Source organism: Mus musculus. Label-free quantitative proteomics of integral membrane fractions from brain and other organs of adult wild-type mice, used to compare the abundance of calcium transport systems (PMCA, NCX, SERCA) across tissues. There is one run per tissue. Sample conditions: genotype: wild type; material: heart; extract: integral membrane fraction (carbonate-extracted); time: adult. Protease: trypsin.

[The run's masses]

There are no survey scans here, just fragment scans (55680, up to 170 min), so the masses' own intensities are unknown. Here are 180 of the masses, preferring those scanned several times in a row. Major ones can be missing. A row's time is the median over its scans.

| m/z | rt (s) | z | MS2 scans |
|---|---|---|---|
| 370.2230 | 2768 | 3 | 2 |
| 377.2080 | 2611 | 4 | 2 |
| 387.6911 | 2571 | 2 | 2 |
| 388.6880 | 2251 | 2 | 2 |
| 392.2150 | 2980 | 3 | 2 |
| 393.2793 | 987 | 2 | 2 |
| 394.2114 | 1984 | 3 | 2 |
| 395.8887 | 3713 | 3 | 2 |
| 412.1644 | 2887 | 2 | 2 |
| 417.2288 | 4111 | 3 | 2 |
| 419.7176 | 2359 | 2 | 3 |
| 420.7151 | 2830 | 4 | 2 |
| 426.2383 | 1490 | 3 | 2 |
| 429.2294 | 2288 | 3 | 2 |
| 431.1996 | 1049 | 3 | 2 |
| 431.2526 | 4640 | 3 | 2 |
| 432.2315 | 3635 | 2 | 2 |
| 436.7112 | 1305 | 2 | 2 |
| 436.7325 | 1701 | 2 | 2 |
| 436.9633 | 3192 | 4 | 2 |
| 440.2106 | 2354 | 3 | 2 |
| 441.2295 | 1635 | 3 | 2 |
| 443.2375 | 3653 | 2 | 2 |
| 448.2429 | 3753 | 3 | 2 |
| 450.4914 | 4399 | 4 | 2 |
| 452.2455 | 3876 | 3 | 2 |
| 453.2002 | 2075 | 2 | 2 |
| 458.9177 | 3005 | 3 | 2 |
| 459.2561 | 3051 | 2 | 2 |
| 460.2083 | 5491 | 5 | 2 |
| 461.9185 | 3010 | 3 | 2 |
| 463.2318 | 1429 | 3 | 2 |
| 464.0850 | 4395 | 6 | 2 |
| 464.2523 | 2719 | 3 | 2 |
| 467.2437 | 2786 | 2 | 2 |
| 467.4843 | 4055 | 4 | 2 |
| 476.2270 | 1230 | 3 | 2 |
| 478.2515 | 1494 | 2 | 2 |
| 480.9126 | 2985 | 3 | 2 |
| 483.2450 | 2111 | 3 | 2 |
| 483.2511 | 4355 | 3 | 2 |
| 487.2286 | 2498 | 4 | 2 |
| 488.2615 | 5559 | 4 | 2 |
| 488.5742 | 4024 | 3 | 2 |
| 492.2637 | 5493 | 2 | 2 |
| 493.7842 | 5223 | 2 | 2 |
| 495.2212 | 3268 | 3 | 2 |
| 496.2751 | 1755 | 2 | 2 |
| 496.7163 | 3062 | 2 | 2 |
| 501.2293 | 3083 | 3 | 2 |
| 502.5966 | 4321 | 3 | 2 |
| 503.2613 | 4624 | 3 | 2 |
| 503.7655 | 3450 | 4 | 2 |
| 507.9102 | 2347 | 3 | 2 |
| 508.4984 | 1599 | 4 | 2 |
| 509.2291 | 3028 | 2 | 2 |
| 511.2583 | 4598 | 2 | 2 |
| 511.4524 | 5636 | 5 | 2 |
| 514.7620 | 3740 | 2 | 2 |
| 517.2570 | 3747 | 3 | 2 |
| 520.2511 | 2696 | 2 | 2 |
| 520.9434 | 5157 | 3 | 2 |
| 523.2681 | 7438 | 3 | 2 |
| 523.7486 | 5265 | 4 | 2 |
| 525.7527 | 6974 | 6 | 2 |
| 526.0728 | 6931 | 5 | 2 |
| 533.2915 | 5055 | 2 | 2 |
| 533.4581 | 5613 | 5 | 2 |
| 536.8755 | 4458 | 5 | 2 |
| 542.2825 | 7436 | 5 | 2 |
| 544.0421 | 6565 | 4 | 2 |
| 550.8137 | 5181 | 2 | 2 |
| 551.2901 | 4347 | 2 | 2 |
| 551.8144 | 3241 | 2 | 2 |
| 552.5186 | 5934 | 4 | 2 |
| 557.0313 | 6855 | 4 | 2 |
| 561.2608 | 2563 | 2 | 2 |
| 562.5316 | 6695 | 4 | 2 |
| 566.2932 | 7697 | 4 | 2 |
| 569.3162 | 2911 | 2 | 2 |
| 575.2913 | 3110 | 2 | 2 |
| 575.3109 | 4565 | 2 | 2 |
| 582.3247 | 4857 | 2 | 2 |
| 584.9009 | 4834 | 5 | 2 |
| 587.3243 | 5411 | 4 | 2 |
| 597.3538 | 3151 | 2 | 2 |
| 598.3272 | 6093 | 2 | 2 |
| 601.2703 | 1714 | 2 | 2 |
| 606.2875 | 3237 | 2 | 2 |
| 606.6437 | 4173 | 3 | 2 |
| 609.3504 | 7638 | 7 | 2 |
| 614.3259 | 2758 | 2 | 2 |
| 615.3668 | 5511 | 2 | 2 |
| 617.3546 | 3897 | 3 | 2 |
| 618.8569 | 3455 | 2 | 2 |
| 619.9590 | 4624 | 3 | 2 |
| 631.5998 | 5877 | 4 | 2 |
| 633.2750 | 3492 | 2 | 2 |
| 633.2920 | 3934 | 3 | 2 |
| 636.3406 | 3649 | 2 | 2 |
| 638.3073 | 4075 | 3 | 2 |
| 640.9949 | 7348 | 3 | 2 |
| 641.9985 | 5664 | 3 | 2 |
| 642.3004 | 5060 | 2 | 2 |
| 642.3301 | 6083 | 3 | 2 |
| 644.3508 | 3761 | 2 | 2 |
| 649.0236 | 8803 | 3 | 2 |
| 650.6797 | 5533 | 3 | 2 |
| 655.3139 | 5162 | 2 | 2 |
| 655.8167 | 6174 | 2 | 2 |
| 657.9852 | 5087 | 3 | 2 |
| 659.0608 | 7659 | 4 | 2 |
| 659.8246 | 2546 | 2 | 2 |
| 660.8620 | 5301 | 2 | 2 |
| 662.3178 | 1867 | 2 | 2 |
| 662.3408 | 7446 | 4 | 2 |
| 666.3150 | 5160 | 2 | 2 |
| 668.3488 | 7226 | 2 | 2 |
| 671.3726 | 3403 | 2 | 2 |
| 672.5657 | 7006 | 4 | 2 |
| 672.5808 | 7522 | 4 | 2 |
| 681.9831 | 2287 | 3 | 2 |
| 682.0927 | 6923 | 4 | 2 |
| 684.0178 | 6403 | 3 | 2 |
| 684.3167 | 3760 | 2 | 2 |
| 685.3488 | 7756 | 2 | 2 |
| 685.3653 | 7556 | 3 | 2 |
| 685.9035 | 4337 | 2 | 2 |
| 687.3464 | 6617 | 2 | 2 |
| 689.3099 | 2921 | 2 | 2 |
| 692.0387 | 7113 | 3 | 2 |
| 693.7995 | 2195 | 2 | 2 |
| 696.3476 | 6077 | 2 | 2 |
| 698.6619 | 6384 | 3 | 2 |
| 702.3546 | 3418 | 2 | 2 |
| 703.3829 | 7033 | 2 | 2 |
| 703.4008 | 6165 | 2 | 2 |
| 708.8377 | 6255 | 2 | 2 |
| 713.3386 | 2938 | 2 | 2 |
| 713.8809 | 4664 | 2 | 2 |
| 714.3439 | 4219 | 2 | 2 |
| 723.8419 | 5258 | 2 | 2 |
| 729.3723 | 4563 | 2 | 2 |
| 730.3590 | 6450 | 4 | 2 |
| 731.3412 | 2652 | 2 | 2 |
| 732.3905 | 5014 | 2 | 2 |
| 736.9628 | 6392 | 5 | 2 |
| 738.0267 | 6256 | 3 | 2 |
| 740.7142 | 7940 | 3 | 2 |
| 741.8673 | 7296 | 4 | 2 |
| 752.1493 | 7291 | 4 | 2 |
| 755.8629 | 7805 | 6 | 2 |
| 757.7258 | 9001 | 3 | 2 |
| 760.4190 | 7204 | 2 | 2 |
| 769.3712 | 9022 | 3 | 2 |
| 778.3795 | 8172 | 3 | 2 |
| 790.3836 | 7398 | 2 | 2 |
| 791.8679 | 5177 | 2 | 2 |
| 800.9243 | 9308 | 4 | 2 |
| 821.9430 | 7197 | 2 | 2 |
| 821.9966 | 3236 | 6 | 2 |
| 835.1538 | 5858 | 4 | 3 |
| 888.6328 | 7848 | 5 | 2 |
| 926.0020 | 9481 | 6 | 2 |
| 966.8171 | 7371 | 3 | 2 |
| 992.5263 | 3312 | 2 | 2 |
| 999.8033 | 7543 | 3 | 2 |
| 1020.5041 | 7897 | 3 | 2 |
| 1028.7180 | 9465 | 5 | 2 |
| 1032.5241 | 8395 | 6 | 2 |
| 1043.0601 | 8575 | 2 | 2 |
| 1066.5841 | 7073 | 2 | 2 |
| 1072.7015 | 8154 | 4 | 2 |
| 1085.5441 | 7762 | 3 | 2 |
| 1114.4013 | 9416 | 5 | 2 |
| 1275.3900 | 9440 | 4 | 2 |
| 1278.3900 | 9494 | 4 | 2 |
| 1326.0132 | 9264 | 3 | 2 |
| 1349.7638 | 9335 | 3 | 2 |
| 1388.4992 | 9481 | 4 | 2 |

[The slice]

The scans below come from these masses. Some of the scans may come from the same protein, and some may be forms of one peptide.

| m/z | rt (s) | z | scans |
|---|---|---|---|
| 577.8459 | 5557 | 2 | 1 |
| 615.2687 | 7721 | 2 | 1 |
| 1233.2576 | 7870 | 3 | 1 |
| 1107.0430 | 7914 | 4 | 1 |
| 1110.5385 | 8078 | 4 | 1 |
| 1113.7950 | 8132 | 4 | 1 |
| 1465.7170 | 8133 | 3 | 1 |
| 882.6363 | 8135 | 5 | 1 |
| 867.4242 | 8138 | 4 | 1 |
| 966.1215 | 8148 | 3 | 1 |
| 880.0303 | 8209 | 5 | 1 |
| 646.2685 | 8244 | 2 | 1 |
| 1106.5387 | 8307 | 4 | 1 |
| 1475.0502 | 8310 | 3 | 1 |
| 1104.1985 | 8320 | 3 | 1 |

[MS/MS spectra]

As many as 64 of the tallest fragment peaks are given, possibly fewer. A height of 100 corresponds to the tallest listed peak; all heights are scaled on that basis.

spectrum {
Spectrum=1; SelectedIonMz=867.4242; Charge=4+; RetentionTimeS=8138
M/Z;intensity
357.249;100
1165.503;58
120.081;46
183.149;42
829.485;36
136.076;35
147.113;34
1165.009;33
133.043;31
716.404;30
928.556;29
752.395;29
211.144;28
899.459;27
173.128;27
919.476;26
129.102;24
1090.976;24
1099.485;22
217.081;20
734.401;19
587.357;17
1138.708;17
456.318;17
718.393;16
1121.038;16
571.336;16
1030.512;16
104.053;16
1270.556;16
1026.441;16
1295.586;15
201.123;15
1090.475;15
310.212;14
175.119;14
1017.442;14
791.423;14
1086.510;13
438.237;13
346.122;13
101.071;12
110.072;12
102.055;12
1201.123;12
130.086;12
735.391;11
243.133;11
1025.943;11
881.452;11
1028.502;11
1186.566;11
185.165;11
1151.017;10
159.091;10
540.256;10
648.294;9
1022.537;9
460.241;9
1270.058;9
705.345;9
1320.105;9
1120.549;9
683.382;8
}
ID: RPGLFYGQC(+57.02)SEIC(+57.02)GSNHSFMPIVLEMVPLK
Estimated confidence: very strong
Protein: Cytochrome c oxidase subunit 2 (Mtco2, P00405)
Ion assignments: imm Q 101.07 | imm E 102.06 | imm M 104.05 | imm H 110.07 | imm F 120.08 | y1-H2O 129.10 | y1-NH3 130.09 | imm C(cam) 133.04 | imm Y 136.08 | y1 147.11 | internal PI-CO 183.15 | internal PI 211.14 | internal SE 217.08 | internal EI 243.13 | internal PIV 310.21 | y3 357.25 | y4 456.32 | b8++ 460.24 | b9++ 540.26 | b5 571.34 | y5 587.36 | b11++ 648.29 | internal PIVLEM 683.38 | y6 716.40 | b6 734.40 | b7 791.42 | y7 829.49 | b8 919.48 | y8 928.56 | b18-NH3++ 1017.44 | b18++ 1025.94 | b18++ isotope 1026.44 | b19-H2O++ 1090.48 | b19-NH3++ 1090.98 | b19++ 1099.49 | y10 1138.71 | b20++ 1165.01 | b20++ isotope 1165.50 | b22++ 1270.06 | b22++ isotope 1270.56 | b11 1295.59

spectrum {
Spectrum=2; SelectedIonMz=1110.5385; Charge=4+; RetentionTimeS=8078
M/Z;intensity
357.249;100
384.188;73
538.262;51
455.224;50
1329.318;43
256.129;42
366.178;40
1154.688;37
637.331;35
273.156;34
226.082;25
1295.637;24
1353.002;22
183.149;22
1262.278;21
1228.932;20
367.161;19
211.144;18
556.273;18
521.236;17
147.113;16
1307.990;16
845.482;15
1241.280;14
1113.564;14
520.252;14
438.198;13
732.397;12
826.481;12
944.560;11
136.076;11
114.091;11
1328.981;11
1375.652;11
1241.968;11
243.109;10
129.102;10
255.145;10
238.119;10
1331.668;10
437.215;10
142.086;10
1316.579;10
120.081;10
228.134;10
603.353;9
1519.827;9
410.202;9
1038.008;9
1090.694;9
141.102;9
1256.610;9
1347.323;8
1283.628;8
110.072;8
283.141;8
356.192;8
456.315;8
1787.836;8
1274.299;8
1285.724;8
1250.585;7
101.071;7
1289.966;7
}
ID: (+27.99)-LNQATVTSNRPGLFYGQC(+57.02)SEIC(+57.02)GSNHSFMPIVLEM(+15.99)VPLK
Estimated confidence: weak
Protein: Cytochrome c oxidase subunit 2 (Mtco2, P00405), if the peptide is right
Ion assignments: imm Q 101.07 | imm H 110.07 | a1 114.09 | imm F 120.08 | y1-H2O 129.10 | imm Y 136.08 | b1 142.09 | y1 147.11 | internal PI-CO 183.15 | internal PI 211.14 | a2 228.13 | b2-H2O 238.12 | internal NQ 243.11 | b2 256.13 | a3 356.19 | y3 357.25 | b3-H2O 366.18 | b3-NH3 367.16 | b3 384.19 | b4-H2O 437.22 | b4-NH3 438.20 | b4 455.22 | y4 456.32 | b5-H2O 538.26 | b5 556.27 | y5 603.35 | b6-H2O 637.33 | y6 732.40 | y7 845.48 | y18++ 1038.01 | b10 1113.56 | y10 1154.69 | y33+++ 1262.28 | y11 1285.72 | y35+++ 1328.98 | y35+++ isotope 1329.32 | y13 1519.83

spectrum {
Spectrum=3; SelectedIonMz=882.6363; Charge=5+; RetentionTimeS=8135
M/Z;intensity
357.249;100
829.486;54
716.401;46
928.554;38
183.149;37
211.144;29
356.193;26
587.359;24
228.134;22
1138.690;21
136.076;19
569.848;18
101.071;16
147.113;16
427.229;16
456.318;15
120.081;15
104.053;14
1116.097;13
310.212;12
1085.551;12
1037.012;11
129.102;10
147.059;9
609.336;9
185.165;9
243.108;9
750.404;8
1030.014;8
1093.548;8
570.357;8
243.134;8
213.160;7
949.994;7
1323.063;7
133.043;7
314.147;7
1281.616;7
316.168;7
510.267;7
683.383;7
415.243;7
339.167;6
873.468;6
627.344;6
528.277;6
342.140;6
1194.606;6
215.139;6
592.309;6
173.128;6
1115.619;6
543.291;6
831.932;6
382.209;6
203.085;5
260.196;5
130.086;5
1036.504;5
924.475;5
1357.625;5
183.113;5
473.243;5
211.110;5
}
Compared with scan 1, the neutral mass is about 942.48 Da heavier. Recurring here: scan 1's y1, y3, y4, y5, y6, y7, y8 and y10.
ID: LNQATVTSNRPGLFYGQC(+57.02)SEIC(+71.04)GSNHSFMPIVLEMVPLK
Estimated confidence: strong
Protein: Cytochrome c oxidase subunit 2 (Mtco2, P00405)
Ion assignments: imm Q 101.07 | imm M 104.05 | imm F 120.08 | y1-H2O 129.10 | y1-NH3 130.09 | imm C(cam) 133.04 | imm Y 136.08 | y1 147.11 | internal PI-CO 183.15 | internal IV-CO 185.17 | b2-NH3 211.11 | internal PI 211.14 | internal IV 213.16 | internal EI-CO 215.14 | b2 228.13 | internal NQ 243.11 | internal EI 243.13 | y2 260.20 | internal PIV 310.21 | internal NQA 314.15 | b3-NH3 339.17 | b3 356.19 | y3 357.25 | y7++ 415.24 | b4 427.23 | y4 456.32 | internal VLEM 473.24 | b5-H2O 510.27 | b5 528.28 | b10++ 543.29 | y10++ 569.85 | y5 587.36 | b6-H2O 609.34 | b6 627.34 | internal PIVLEM 683.38 | y6 716.40 | b14++ 750.40 | y7 829.49 | b15++ 831.93 | b17++ 924.48 | y8 928.55 | y17++ 949.99 | y18++ 1037.01 | y10 1138.69 | y22++ 1281.62

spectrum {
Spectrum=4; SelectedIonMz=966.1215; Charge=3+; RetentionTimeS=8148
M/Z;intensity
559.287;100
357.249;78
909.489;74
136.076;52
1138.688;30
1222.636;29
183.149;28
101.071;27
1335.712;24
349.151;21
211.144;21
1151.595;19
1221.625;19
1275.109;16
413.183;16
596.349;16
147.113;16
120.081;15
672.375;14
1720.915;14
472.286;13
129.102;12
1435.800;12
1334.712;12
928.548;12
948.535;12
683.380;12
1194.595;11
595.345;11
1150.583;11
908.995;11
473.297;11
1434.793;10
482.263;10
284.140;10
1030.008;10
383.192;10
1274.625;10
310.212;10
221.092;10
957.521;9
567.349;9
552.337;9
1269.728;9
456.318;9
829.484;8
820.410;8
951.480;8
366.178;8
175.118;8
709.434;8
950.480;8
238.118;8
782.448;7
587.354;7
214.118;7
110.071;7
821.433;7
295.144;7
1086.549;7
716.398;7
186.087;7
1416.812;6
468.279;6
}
Relative to scan 1, this peptide measures about 570.33 Da lighter. The peaks in common include that scan's y1, y3, y4, y5, y6, y7, y8 and y10. Shifted by that mass: that scan's b7 to 221.09 (b2 here), b8 to 349.15 (b3 here).
ID: YGQC(+57.02)SEIC(+57.02)GSNHSFMPIVLEMVPLK
Estimated confidence: very strong
Protein: Cytochrome c oxidase subunit 2 (Mtco2, P00405)
Ion assignments: imm Q 101.07 | imm H 110.07 | imm F 120.08 | y1-H2O 129.10 | imm Y 136.08 | y1 147.11 | b2 221.09 | internal PIV 310.21 | b3 349.15 | y3 357.25 | y4 456.32 | internal PIVLE 552.34 | y5 587.35 | internal PIVLEM 683.38 | y6 716.40 | y7 829.48 | y8 928.55 | y18++ 1030.01 | y19++ 1086.55 | y10 1138.69 | y21++ 1194.60 | y11 1269.73 | y12 1416.81

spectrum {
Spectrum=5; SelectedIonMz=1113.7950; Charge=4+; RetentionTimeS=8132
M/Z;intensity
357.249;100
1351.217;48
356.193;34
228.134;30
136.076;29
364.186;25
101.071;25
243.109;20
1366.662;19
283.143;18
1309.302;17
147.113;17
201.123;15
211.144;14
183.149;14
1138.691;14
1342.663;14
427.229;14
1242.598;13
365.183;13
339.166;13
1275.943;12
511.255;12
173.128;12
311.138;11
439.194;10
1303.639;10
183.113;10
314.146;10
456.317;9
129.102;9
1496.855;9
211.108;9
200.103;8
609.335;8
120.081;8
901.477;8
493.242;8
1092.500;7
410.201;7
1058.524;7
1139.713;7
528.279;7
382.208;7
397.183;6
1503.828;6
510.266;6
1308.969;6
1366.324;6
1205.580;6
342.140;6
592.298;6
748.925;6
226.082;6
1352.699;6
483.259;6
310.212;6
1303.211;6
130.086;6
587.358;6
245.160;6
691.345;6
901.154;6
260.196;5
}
ID: LNQATVTSNRPGLFYGQC(+57.02)SEIC(+57.02)GSNH(+57.02)SFMPIVLEMVPLK
Estimated confidence: very weak
Protein: Cytochrome c oxidase subunit 2 (Mtco2, P00405), if the peptide is right
Ion assignments: imm Q 101.07 | imm F 120.08 | y1-H2O 129.10 | y1-NH3 130.09 | imm Y 136.08 | y1 147.11 | internal TV-CO 173.13 | internal TV-H2O 183.11 | internal PI-CO 183.15 | internal QA 200.10 | internal TV 201.12 | b2-NH3 211.11 | internal PI 211.14 | b2 228.13 | internal NQ 243.11 | y2 260.20 | internal FY-CO 283.14 | internal PIV 310.21 | internal FY 311.14 | internal NQA 314.15 | b3-NH3 339.17 | b3 356.19 | y3 357.25 | b4-NH3 410.20 | b4 427.23 | y4 456.32 | b5-H2O 510.27 | b5-NH3 511.26 | b5 528.28 | y5 587.36 | b6-H2O 609.34 | y18++ 1058.52 | y10 1138.69 | y33+++ 1275.94 | y34+++ 1308.97 | y34+++ isotope 1309.30 | y36+++ 1366.32 | y36+++ isotope 1366.66 | y13 1503.83

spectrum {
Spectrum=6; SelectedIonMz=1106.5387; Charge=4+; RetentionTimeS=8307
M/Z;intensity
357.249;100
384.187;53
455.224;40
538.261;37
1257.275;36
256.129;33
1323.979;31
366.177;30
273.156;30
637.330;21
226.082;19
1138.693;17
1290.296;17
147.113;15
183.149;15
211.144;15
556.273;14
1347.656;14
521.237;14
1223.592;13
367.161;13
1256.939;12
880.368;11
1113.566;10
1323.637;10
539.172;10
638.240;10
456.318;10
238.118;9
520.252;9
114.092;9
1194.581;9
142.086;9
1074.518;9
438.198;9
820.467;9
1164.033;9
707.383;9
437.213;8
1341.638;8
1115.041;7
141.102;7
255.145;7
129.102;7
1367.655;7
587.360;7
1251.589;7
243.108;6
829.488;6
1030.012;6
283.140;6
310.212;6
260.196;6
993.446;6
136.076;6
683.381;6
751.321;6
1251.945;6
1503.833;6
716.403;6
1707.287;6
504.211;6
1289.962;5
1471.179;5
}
ID: (+27.99)-LNQATVTSNRPGLFYGQC(+57.02)SEIC(+57.02)GSNHSFMPIVLEMVPLK
Estimated confidence: weak
Protein: Cytochrome c oxidase subunit 2 (Mtco2, P00405), if the peptide is right
Ion assignments: a1 114.09 | y1-H2O 129.10 | imm Y 136.08 | b1 142.09 | y1 147.11 | internal PI-CO 183.15 | internal PI 211.14 | b2-H2O 238.12 | internal NQ 243.11 | b2 256.13 | y2 260.20 | internal PIV 310.21 | y3 357.25 | b3-H2O 366.18 | b3-NH3 367.16 | b3 384.19 | b4-H2O 437.21 | b4-NH3 438.20 | b4 455.22 | y4 456.32 | b5-H2O 538.26 | b5 556.27 | y5 587.36 | b6-H2O 637.33 | internal PIVLEM 683.38 | y6 716.40 | y7 829.49 | y18++ 1030.01 | b10 1113.57 | y10 1138.69 | y21++ 1194.58 | y33+++ 1256.94 | y33+++ isotope 1257.28 | y34+++ 1289.96 | y34+++ isotope 1290.30 | y35+++ 1323.64 | y35+++ isotope 1323.98 | y13 1503.83

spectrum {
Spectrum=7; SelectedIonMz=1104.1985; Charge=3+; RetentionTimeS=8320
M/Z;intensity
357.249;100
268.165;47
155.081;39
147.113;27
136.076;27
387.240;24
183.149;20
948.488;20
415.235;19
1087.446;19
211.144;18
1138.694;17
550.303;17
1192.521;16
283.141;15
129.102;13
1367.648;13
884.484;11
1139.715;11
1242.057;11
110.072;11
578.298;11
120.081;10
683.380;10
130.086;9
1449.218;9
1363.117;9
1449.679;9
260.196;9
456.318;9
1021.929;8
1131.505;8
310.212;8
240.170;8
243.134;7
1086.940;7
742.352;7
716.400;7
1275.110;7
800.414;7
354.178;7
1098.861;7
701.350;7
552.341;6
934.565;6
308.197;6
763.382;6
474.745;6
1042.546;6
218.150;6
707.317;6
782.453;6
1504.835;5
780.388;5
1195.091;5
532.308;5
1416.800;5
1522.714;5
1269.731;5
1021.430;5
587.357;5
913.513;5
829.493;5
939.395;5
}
Relative to scan 1, the neutral mass is about 156.09 Da lighter. The peaks in common include scan 1's y1, y3, y4, y5, y6 and y10. Shifted by that mass, divided by the ion's charge: scan 1's b5 to 415.24 (b4 here), b6 to 578.30 (b5 here), b8 to 763.38 (b7 here), b19++ to 1021.43 (b18++ here).
ID: PGLFYGQC(+57.02)SEIC(+57.02)GSNHSFMPIVLEMVPLK
Estimated confidence: very strong
Protein: Cytochrome c oxidase subunit 2 (Mtco2, P00405)
Ion assignments: imm H 110.07 | imm F 120.08 | y1-H2O 129.10 | y1-NH3 130.09 | imm Y 136.08 | y1 147.11 | b2 155.08 | internal PI-CO 183.15 | internal PI 211.14 | a3 240.17 | internal EI 243.13 | y2 260.20 | b3 268.17 | internal PIV 310.21 | y3 357.25 | a4 387.24 | b4 415.24 | y4 456.32 | a5 550.30 | internal PIVLE 552.34 | b5 578.30 | y5 587.36 | internal PIVLEM 683.38 | y6 716.40 | b7 763.38 | b18++ 1021.43 | b18++ isotope 1021.93 | y10 1138.69 | y11 1269.73 | y12 1416.80

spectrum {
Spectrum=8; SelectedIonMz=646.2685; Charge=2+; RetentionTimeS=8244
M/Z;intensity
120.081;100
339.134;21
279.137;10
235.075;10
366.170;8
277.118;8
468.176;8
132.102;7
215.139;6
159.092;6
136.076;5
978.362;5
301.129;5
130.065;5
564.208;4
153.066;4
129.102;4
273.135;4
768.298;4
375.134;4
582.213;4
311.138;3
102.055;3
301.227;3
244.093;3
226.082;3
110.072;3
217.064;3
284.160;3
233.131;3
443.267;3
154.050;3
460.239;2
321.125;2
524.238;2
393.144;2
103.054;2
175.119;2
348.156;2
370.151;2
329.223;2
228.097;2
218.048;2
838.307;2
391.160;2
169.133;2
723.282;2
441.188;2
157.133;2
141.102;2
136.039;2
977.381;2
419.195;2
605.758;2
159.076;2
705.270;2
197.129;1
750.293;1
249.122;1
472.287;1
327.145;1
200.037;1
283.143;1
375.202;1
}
ID: (+27.99)-YFENWSASM(+15.99)I
Estimated confidence: moderate
Protein: Cytochrome c oxidase subunit 2 (Mtco2, P00405), if the peptide is right
Ion assignments: imm E 102.06 | imm F 120.08 | y1 132.10 | imm Y 136.08 | internal SA 159.08 | imm W 159.09 | y2-CH4SO 215.14 | internal SM(+15.99)-H2O 217.06 | internal EN-H2O 226.08 | internal SM(+15.99) 235.08 | internal EN 244.09 | internal FE-CO 249.12 | internal NW-CO 273.14 | internal FE 277.12 | y2 279.14 | internal NW 301.13 | a2 311.14 | b2-H2O 321.13 | b2 339.13 | y3-H2O 348.16 | y3 366.17 | internal FEN 391.16 | internal SASM(+15.99) 393.14 | y4-H2O 419.20 | y5-CH4SO 460.24 | b3 468.18 | y5 524.24 | b4-H2O 564.21 | b4 582.21 | b5-H2O 750.29 | b5 768.30 | b6-NH3 838.31

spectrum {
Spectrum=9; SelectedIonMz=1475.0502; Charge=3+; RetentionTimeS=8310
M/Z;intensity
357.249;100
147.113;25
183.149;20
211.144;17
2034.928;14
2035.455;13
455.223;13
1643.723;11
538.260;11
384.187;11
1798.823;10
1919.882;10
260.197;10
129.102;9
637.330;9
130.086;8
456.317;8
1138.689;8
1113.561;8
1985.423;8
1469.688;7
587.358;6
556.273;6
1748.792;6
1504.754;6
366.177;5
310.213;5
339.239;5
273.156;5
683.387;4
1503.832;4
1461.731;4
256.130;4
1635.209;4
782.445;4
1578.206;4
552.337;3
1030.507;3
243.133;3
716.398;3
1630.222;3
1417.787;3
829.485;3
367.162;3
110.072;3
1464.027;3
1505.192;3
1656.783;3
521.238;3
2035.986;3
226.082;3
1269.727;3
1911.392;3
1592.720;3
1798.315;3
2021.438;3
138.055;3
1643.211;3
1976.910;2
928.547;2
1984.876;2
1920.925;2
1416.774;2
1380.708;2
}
Compared with scan 3, the neutral mass is about 13.98 Da heavier. Recurring here: that scan's y2, y3, y4, y5, y6, y7, y8 and y10.
ID: (+27.99)-LNQATVTSNRPGLFYGQC(+57.02)SEIC(+57.02)GSNHSFMPIVLEMVPLK
Estimated confidence: strong
Protein: Cytochrome c oxidase subunit 2 (Mtco2, P00405)
Ion assignments: imm H 110.07 | y1-H2O 129.10 | y1-NH3 130.09 | y1 147.11 | internal PI-CO 183.15 | internal PI 211.14 | internal EI 243.13 | b2 256.13 | y2 260.20 | internal PIV 310.21 | y3-H2O 339.24 | y3 357.25 | b3-H2O 366.18 | b3-NH3 367.16 | b3 384.19 | b4 455.22 | y4 456.32 | b5-H2O 538.26 | internal PIVLE 552.34 | b5 556.27 | y5 587.36 | b6-H2O 637.33 | y6 716.40 | y7 829.49 | y8 928.55 | b10 1113.56 | y10 1138.69 | y11 1269.73 | b13 1380.71 | y13 1503.83 | b29++ 1643.21

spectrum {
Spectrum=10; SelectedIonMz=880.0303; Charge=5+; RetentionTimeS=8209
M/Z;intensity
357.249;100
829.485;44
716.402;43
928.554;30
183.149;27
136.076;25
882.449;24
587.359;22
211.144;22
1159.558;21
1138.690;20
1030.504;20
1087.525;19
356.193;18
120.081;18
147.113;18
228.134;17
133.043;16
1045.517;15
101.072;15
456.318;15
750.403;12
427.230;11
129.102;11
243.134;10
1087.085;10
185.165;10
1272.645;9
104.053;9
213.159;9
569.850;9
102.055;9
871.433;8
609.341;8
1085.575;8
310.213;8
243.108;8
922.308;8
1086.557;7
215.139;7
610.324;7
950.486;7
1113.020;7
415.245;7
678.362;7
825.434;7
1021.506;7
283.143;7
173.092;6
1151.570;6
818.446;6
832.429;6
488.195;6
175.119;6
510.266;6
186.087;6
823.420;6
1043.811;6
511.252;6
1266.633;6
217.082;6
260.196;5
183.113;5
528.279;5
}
Against scan 3, this peptide measures about 13.03 Da lighter. The peaks in common include that scan's y4, y5, y6, y7, y7++, y8, y10 and y10++. Shifted by that mass, divided by the ion's charge: that scan's y18++ to 1030.50.
ID: LNQATVTSNRPGLFYGQC(+57.02)SEIC(+57.02)GSN(+0.98)HSFMPIVLEMVPLK
Estimated confidence: moderate
Protein: Cytochrome c oxidase subunit 2 (Mtco2, P00405), if the peptide is right
Ion assignments: imm Q 101.07 | imm E 102.06 | imm M 104.05 | imm F 120.08 | y1-H2O 129.10 | imm C(cam) 133.04 | imm Y 136.08 | y1 147.11 | internal AT 173.09 | internal PI-CO 183.15 | internal IV-CO 185.17 | internal GQ 186.09 | internal PI 211.14 | internal IV 213.16 | internal EI-CO 215.14 | internal SE 217.08 | b2 228.13 | internal NQ 243.11 | internal EI 243.13 | y2 260.20 | internal PIV 310.21 | b3 356.19 | y3 357.25 | y7++ 415.25 | b4 427.23 | y4 456.32 | b5-H2O 510.27 | b5-NH3 511.25 | b5 528.28 | y10++ 569.85 | y5 587.36 | b6-H2O 609.34 | b6-NH3 610.32 | y6 716.40 | b14++ 750.40 | b15-NH3++ 823.42 | y7 829.49 | y8 928.55 | y17++ 950.49 | y18-H2O++ 1021.51 | y18++ 1030.50 | b10 1085.58 | y10 1138.69 | y20++ 1151.57

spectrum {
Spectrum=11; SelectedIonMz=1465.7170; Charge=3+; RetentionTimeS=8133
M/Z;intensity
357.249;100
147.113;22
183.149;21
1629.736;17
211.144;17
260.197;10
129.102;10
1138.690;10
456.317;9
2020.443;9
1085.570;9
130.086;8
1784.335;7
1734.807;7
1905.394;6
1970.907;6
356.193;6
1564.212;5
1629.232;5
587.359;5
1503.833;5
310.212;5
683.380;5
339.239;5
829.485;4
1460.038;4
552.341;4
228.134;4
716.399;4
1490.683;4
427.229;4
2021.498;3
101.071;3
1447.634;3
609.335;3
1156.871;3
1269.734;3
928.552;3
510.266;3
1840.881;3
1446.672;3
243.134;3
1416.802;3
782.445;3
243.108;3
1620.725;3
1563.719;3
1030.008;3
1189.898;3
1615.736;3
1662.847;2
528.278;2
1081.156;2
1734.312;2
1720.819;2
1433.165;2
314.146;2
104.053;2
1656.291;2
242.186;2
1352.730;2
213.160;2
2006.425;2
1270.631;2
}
Against scan 3, the neutral mass is about 14.02 Da lighter. The peaks in common include scan 3's y2, y3, y4, y5, y6, y7, y8 and y10. Shifted by that mass, divided by the ion's charge: that scan's y18++ to 1030.01.
ID: LNQATVTSNRPGLFYGQC(+57.02)SEIC(+57.02)GSNHSFMPIVLEMVPLK
Estimated confidence: very strong
Protein: Cytochrome c oxidase subunit 2 (Mtco2, P00405)
Ion assignments: imm Q 101.07 | imm M 104.05 | y1-H2O 129.10 | y1-NH3 130.09 | y1 147.11 | internal PI-CO 183.15 | internal PI 211.14 | internal IV 213.16 | b2 228.13 | y2-H2O 242.19 | internal NQ 243.11 | internal EI 243.13 | y2 260.20 | internal PIV 310.21 | internal NQA 314.15 | y3-H2O 339.24 | b3 356.19 | y3 357.25 | b4 427.23 | y4 456.32 | b5-H2O 510.27 | b5 528.28 | internal PIVLE 552.34 | y5 587.36 | b6-H2O 609.34 | internal PIVLEM 683.38 | y6 716.40 | y7 829.49 | y8 928.55 | y18++ 1030.01 | b10 1085.57 | y10 1138.69 | y11 1269.73 | b13 1352.73 | y12 1416.80 | b26++ 1446.67 | prec-NH3+++ 1460.04 | y13 1503.83 | b28++ 1563.72 | b28++ isotope 1564.21 | b29-NH3++ 1620.73 | b29++ 1629.23 | b29++ isotope 1629.74 | b15 1662.85 | b31++ 1734.31 | b31++ isotope 1734.81

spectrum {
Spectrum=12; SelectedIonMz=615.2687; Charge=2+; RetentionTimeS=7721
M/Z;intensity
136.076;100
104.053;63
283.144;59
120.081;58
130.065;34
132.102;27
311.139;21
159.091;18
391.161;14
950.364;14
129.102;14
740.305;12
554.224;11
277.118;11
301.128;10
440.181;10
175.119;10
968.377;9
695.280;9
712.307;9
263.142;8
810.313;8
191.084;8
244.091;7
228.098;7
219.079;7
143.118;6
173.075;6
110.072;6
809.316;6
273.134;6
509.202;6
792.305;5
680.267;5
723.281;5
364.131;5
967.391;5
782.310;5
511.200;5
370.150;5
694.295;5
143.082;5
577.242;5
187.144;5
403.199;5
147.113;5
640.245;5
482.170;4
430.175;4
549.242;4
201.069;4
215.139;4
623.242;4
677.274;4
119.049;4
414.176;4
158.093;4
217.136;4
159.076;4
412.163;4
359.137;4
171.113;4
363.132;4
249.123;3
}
ID: YFENWSAS(-18.01)MI
Estimated confidence: moderate
Alternatives: YFENWS(-18.01)ASMI - very weak
Positional isomers that this scan does not fully resolve.
Protein: Cytochrome c oxidase subunit 2 (Mtco2, P00405)
Ion assignments (best match): imm M 104.05 | imm F 120.08 | y1 132.10 | imm Y 136.08 | internal SA 159.08 | imm W 159.09 | internal S(-18.01)M-CO 173.08 | internal S(-18.01)M 201.07 | internal SAS(-18.01) 228.10 | internal EN 244.09 | internal FE-CO 249.12 | y2 263.14 | internal NW-CO 273.13 | internal FE 277.12 | a2 283.14 | internal NW 301.13 | b2 311.14 | internal SAS(-18.01)M 359.14 | internal FEN 391.16 | y4 403.20 | internal ENW-H2O 412.16 | internal WSAS(-18.01) 414.18 | internal ENW 430.18 | b3 440.18 | b4 554.22 | internal FENW 577.24 | a5 712.31 | b5-NH3 723.28 | b5 740.31 | b6-NH3 810.31 | b8-NH3 950.36 | b8 967.39

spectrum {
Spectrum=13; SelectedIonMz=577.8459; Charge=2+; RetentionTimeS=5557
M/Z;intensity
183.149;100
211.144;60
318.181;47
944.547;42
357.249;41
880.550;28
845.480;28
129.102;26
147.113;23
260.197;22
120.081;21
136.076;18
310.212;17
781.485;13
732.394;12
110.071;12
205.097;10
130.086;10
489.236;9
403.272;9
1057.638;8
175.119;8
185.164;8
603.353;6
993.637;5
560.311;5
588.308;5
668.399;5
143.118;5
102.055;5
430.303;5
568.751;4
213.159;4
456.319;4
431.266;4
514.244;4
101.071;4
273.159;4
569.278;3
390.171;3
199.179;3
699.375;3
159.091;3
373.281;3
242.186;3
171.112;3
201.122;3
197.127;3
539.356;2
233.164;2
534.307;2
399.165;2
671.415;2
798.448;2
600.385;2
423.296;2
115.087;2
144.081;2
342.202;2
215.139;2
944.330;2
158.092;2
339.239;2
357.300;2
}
Against scan 4, this peptide measures about 1741.67 Da lighter. Shared peaks include that scan's y1, y3 and y4.
ID: PIVLEM(+15.99)VPLK
Estimated confidence: very strong
Protein: Cytochrome c oxidase subunit 2 (Mtco2, P00405)
Ion assignments: imm E 102.06 | y1-H2O 129.10 | y1-NH3 130.09 | y1 147.11 | a2 183.15 | internal IV-CO 185.16 | internal VP 197.13 | b2 211.14 | internal IV 213.16 | y2-H2O 242.19 | y2 260.20 | b3 310.21 | y3-H2O 339.24 | internal VLE 342.20 | y3 357.25 | internal LEM(+15.99) 390.17 | b4 423.30 | y4 456.32 | internal VLEM(+15.99) 489.24 | y5-CH4SO 539.36 | y5 603.35 | y6-CH4SO 668.40 | b6 699.38 | y6 732.39 | y7-CH4SO 781.49 | b7 798.45 | y7 845.48 | y8-CH4SO 880.55 | y8 944.55 | y9-CH4SO 993.64 | y9 1057.64

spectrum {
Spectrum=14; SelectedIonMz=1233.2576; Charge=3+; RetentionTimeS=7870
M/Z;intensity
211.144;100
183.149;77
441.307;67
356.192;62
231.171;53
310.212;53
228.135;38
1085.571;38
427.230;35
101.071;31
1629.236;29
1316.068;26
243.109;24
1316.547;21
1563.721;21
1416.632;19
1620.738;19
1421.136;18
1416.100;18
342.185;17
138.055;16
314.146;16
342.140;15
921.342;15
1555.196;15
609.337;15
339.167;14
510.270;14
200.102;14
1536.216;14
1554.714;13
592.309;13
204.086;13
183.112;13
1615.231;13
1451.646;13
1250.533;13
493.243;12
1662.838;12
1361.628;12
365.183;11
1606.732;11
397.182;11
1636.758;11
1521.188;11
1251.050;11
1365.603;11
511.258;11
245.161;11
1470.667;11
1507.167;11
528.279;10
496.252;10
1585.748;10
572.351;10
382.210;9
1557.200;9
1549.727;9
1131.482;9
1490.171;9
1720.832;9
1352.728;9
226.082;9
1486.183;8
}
Compared with scan 11, the neutral mass is about 697.38 Da lighter. The peaks in common include scan 11's b2, b3, b4, b5, b10, b13, b28++ and b29++. Moved by the same mass: scan 11's y8 to 231.17 (y2 here), y10 to 441.31 (y4 here), y11 to 572.35 (y5 here).
ID: LNQATVTSNRPGLFYGQC(+57.02)SEIC(+57.02)GSNHSFMPIVL
Estimated confidence: strong
Protein: Cytochrome c oxidase subunit 2 (Mtco2, P00405)
Ion assignments: imm Q 101.07 | internal PI-CO 183.15 | internal QA 200.10 | internal PI 211.14 | b2 228.14 | y2 231.17 | internal NQ 243.11 | internal PIV 310.21 | internal NQA 314.15 | b3-NH3 339.17 | internal MPI 342.19 | b3 356.19 | b4 427.23 | y4 441.31 | b5-H2O 510.27 | b5 528.28 | y5 572.35 | b6-H2O 609.34 | b10 1085.57 | b13 1352.73 | y12 1361.63 | b27++ 1490.17 | y27++ 1536.22 | b28-H2O++ 1554.71 | b28-NH3++ 1555.20 | b28++ 1563.72 | y28++ 1585.75 | b29-NH3++ 1620.74 | b29++ 1629.24

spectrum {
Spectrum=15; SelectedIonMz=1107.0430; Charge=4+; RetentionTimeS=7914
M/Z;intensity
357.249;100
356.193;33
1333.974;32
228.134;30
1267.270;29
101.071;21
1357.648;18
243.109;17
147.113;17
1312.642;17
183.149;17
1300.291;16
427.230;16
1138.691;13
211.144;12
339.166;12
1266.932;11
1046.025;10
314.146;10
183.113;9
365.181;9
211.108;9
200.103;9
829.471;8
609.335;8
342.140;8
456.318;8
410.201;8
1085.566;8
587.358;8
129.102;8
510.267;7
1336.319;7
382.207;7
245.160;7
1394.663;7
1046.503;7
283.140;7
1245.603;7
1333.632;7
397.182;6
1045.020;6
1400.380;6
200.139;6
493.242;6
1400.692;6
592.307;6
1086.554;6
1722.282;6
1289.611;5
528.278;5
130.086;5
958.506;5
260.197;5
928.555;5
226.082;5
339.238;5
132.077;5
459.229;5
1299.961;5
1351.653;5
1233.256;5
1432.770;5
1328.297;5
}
ID: LNQATVTSNRPGLFYGQC(+57.02)SEIC(+71.04)GSNHSFM(+15.99)PIVLEMVPLK
Estimated confidence: very weak
Protein: Cytochrome c oxidase subunit 2 (Mtco2, P00405), if the peptide is right
Ion assignments: imm Q 101.07 | y1-H2O 129.10 | y1-NH3 130.09 | y1 147.11 | internal PI-CO 183.15 | internal QA 200.10 | a2 200.14 | b2-NH3 211.11 | internal PI 211.14 | b2 228.13 | internal NQ 243.11 | y2 260.20 | internal NQA 314.15 | b3-NH3 339.17 | y3-H2O 339.24 | b3 356.19 | y3 357.25 | b4-NH3 410.20 | b4 427.23 | y4 456.32 | internal TSNR 459.23 | b5-H2O 510.27 | b5 528.28 | y5 587.36 | b6-H2O 609.34 | y8 928.56 | y18++ 1045.02 | b10 1085.57 | y10 1138.69 | y32+++ 1233.26 | y33+++ 1266.93 | y33+++ isotope 1267.27 | y22++ 1289.61 | y34+++ 1299.96 | y34+++ isotope 1300.29 | y35+++ 1333.63

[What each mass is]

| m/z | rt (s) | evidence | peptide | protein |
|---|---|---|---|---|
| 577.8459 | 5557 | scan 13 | PIVLEM(+15.99)VPLK | Mtco2 |
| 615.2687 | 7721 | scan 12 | YFENWSAS(-18.01)MI (site uncertain) | Mtco2 |
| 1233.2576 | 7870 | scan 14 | LNQATVTSNRPGLFYGQC(+57.02)SEIC(+57.02)GSNHSFMPIVL | Mtco2 |
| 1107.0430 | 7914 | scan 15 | LNQATVTSNRPGLFYGQC(+57.02)SEIC(+71.04)GSNHSFM(+15.99)PIVLEMVPLK (only a guess) | Mtco2, if the peptide is right |
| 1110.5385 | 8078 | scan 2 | (+27.99)-LNQATVTSNRPGLFYGQC(+57.02)SEIC(+57.02)GSNHSFMPIVLEM(+15.99)VPLK (only a guess) | Mtco2, if the peptide is right |
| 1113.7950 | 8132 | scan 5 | LNQATVTSNRPGLFYGQC(+57.02)SEIC(+57.02)GSNH(+57.02)SFMPIVLEMVPLK (only a guess) | Mtco2, if the peptide is right |
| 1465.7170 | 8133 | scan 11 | LNQATVTSNRPGLFYGQC(+57.02)SEIC(+57.02)GSNHSFMPIVLEMVPLK | Mtco2 |
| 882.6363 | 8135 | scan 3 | LNQATVTSNRPGLFYGQC(+57.02)SEIC(+71.04)GSNHSFMPIVLEMVPLK | Mtco2 |
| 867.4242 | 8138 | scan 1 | RPGLFYGQC(+57.02)SEIC(+57.02)GSNHSFMPIVLEMVPLK | Mtco2 |
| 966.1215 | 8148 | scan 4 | YGQC(+57.02)SEIC(+57.02)GSNHSFMPIVLEMVPLK | Mtco2 |
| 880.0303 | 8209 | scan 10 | LNQATVTSNRPGLFYGQC(+57.02)SEIC(+57.02)GSN(+0.98)HSFMPIVLEMVPLK (uncertain) | Mtco2, if the peptide is right |
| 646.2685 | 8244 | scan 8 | (+27.99)-YFENWSASM(+15.99)I (uncertain) | Mtco2, if the peptide is right |
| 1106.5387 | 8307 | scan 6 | (+27.99)-LNQATVTSNRPGLFYGQC(+57.02)SEIC(+57.02)GSNHSFMPIVLEMVPLK (only a guess) | Mtco2, if the peptide is right |
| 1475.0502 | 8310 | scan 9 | (+27.99)-LNQATVTSNRPGLFYGQC(+57.02)SEIC(+57.02)GSNHSFMPIVLEMVPLK | Mtco2 |
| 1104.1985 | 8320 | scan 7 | PGLFYGQC(+57.02)SEIC(+57.02)GSNHSFMPIVLEMVPLK | Mtco2 |

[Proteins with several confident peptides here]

- Scans 1, 3, 4, 7, 9, 11, 12, 13 and 14: 7 peptides of Cytochrome c oxidase subunit 2 (Mtco2, P00405). These scans cover residues 179-227 of its 227 residues. Scans 2, 5, 6, 8, 10 and 15 may belong here too.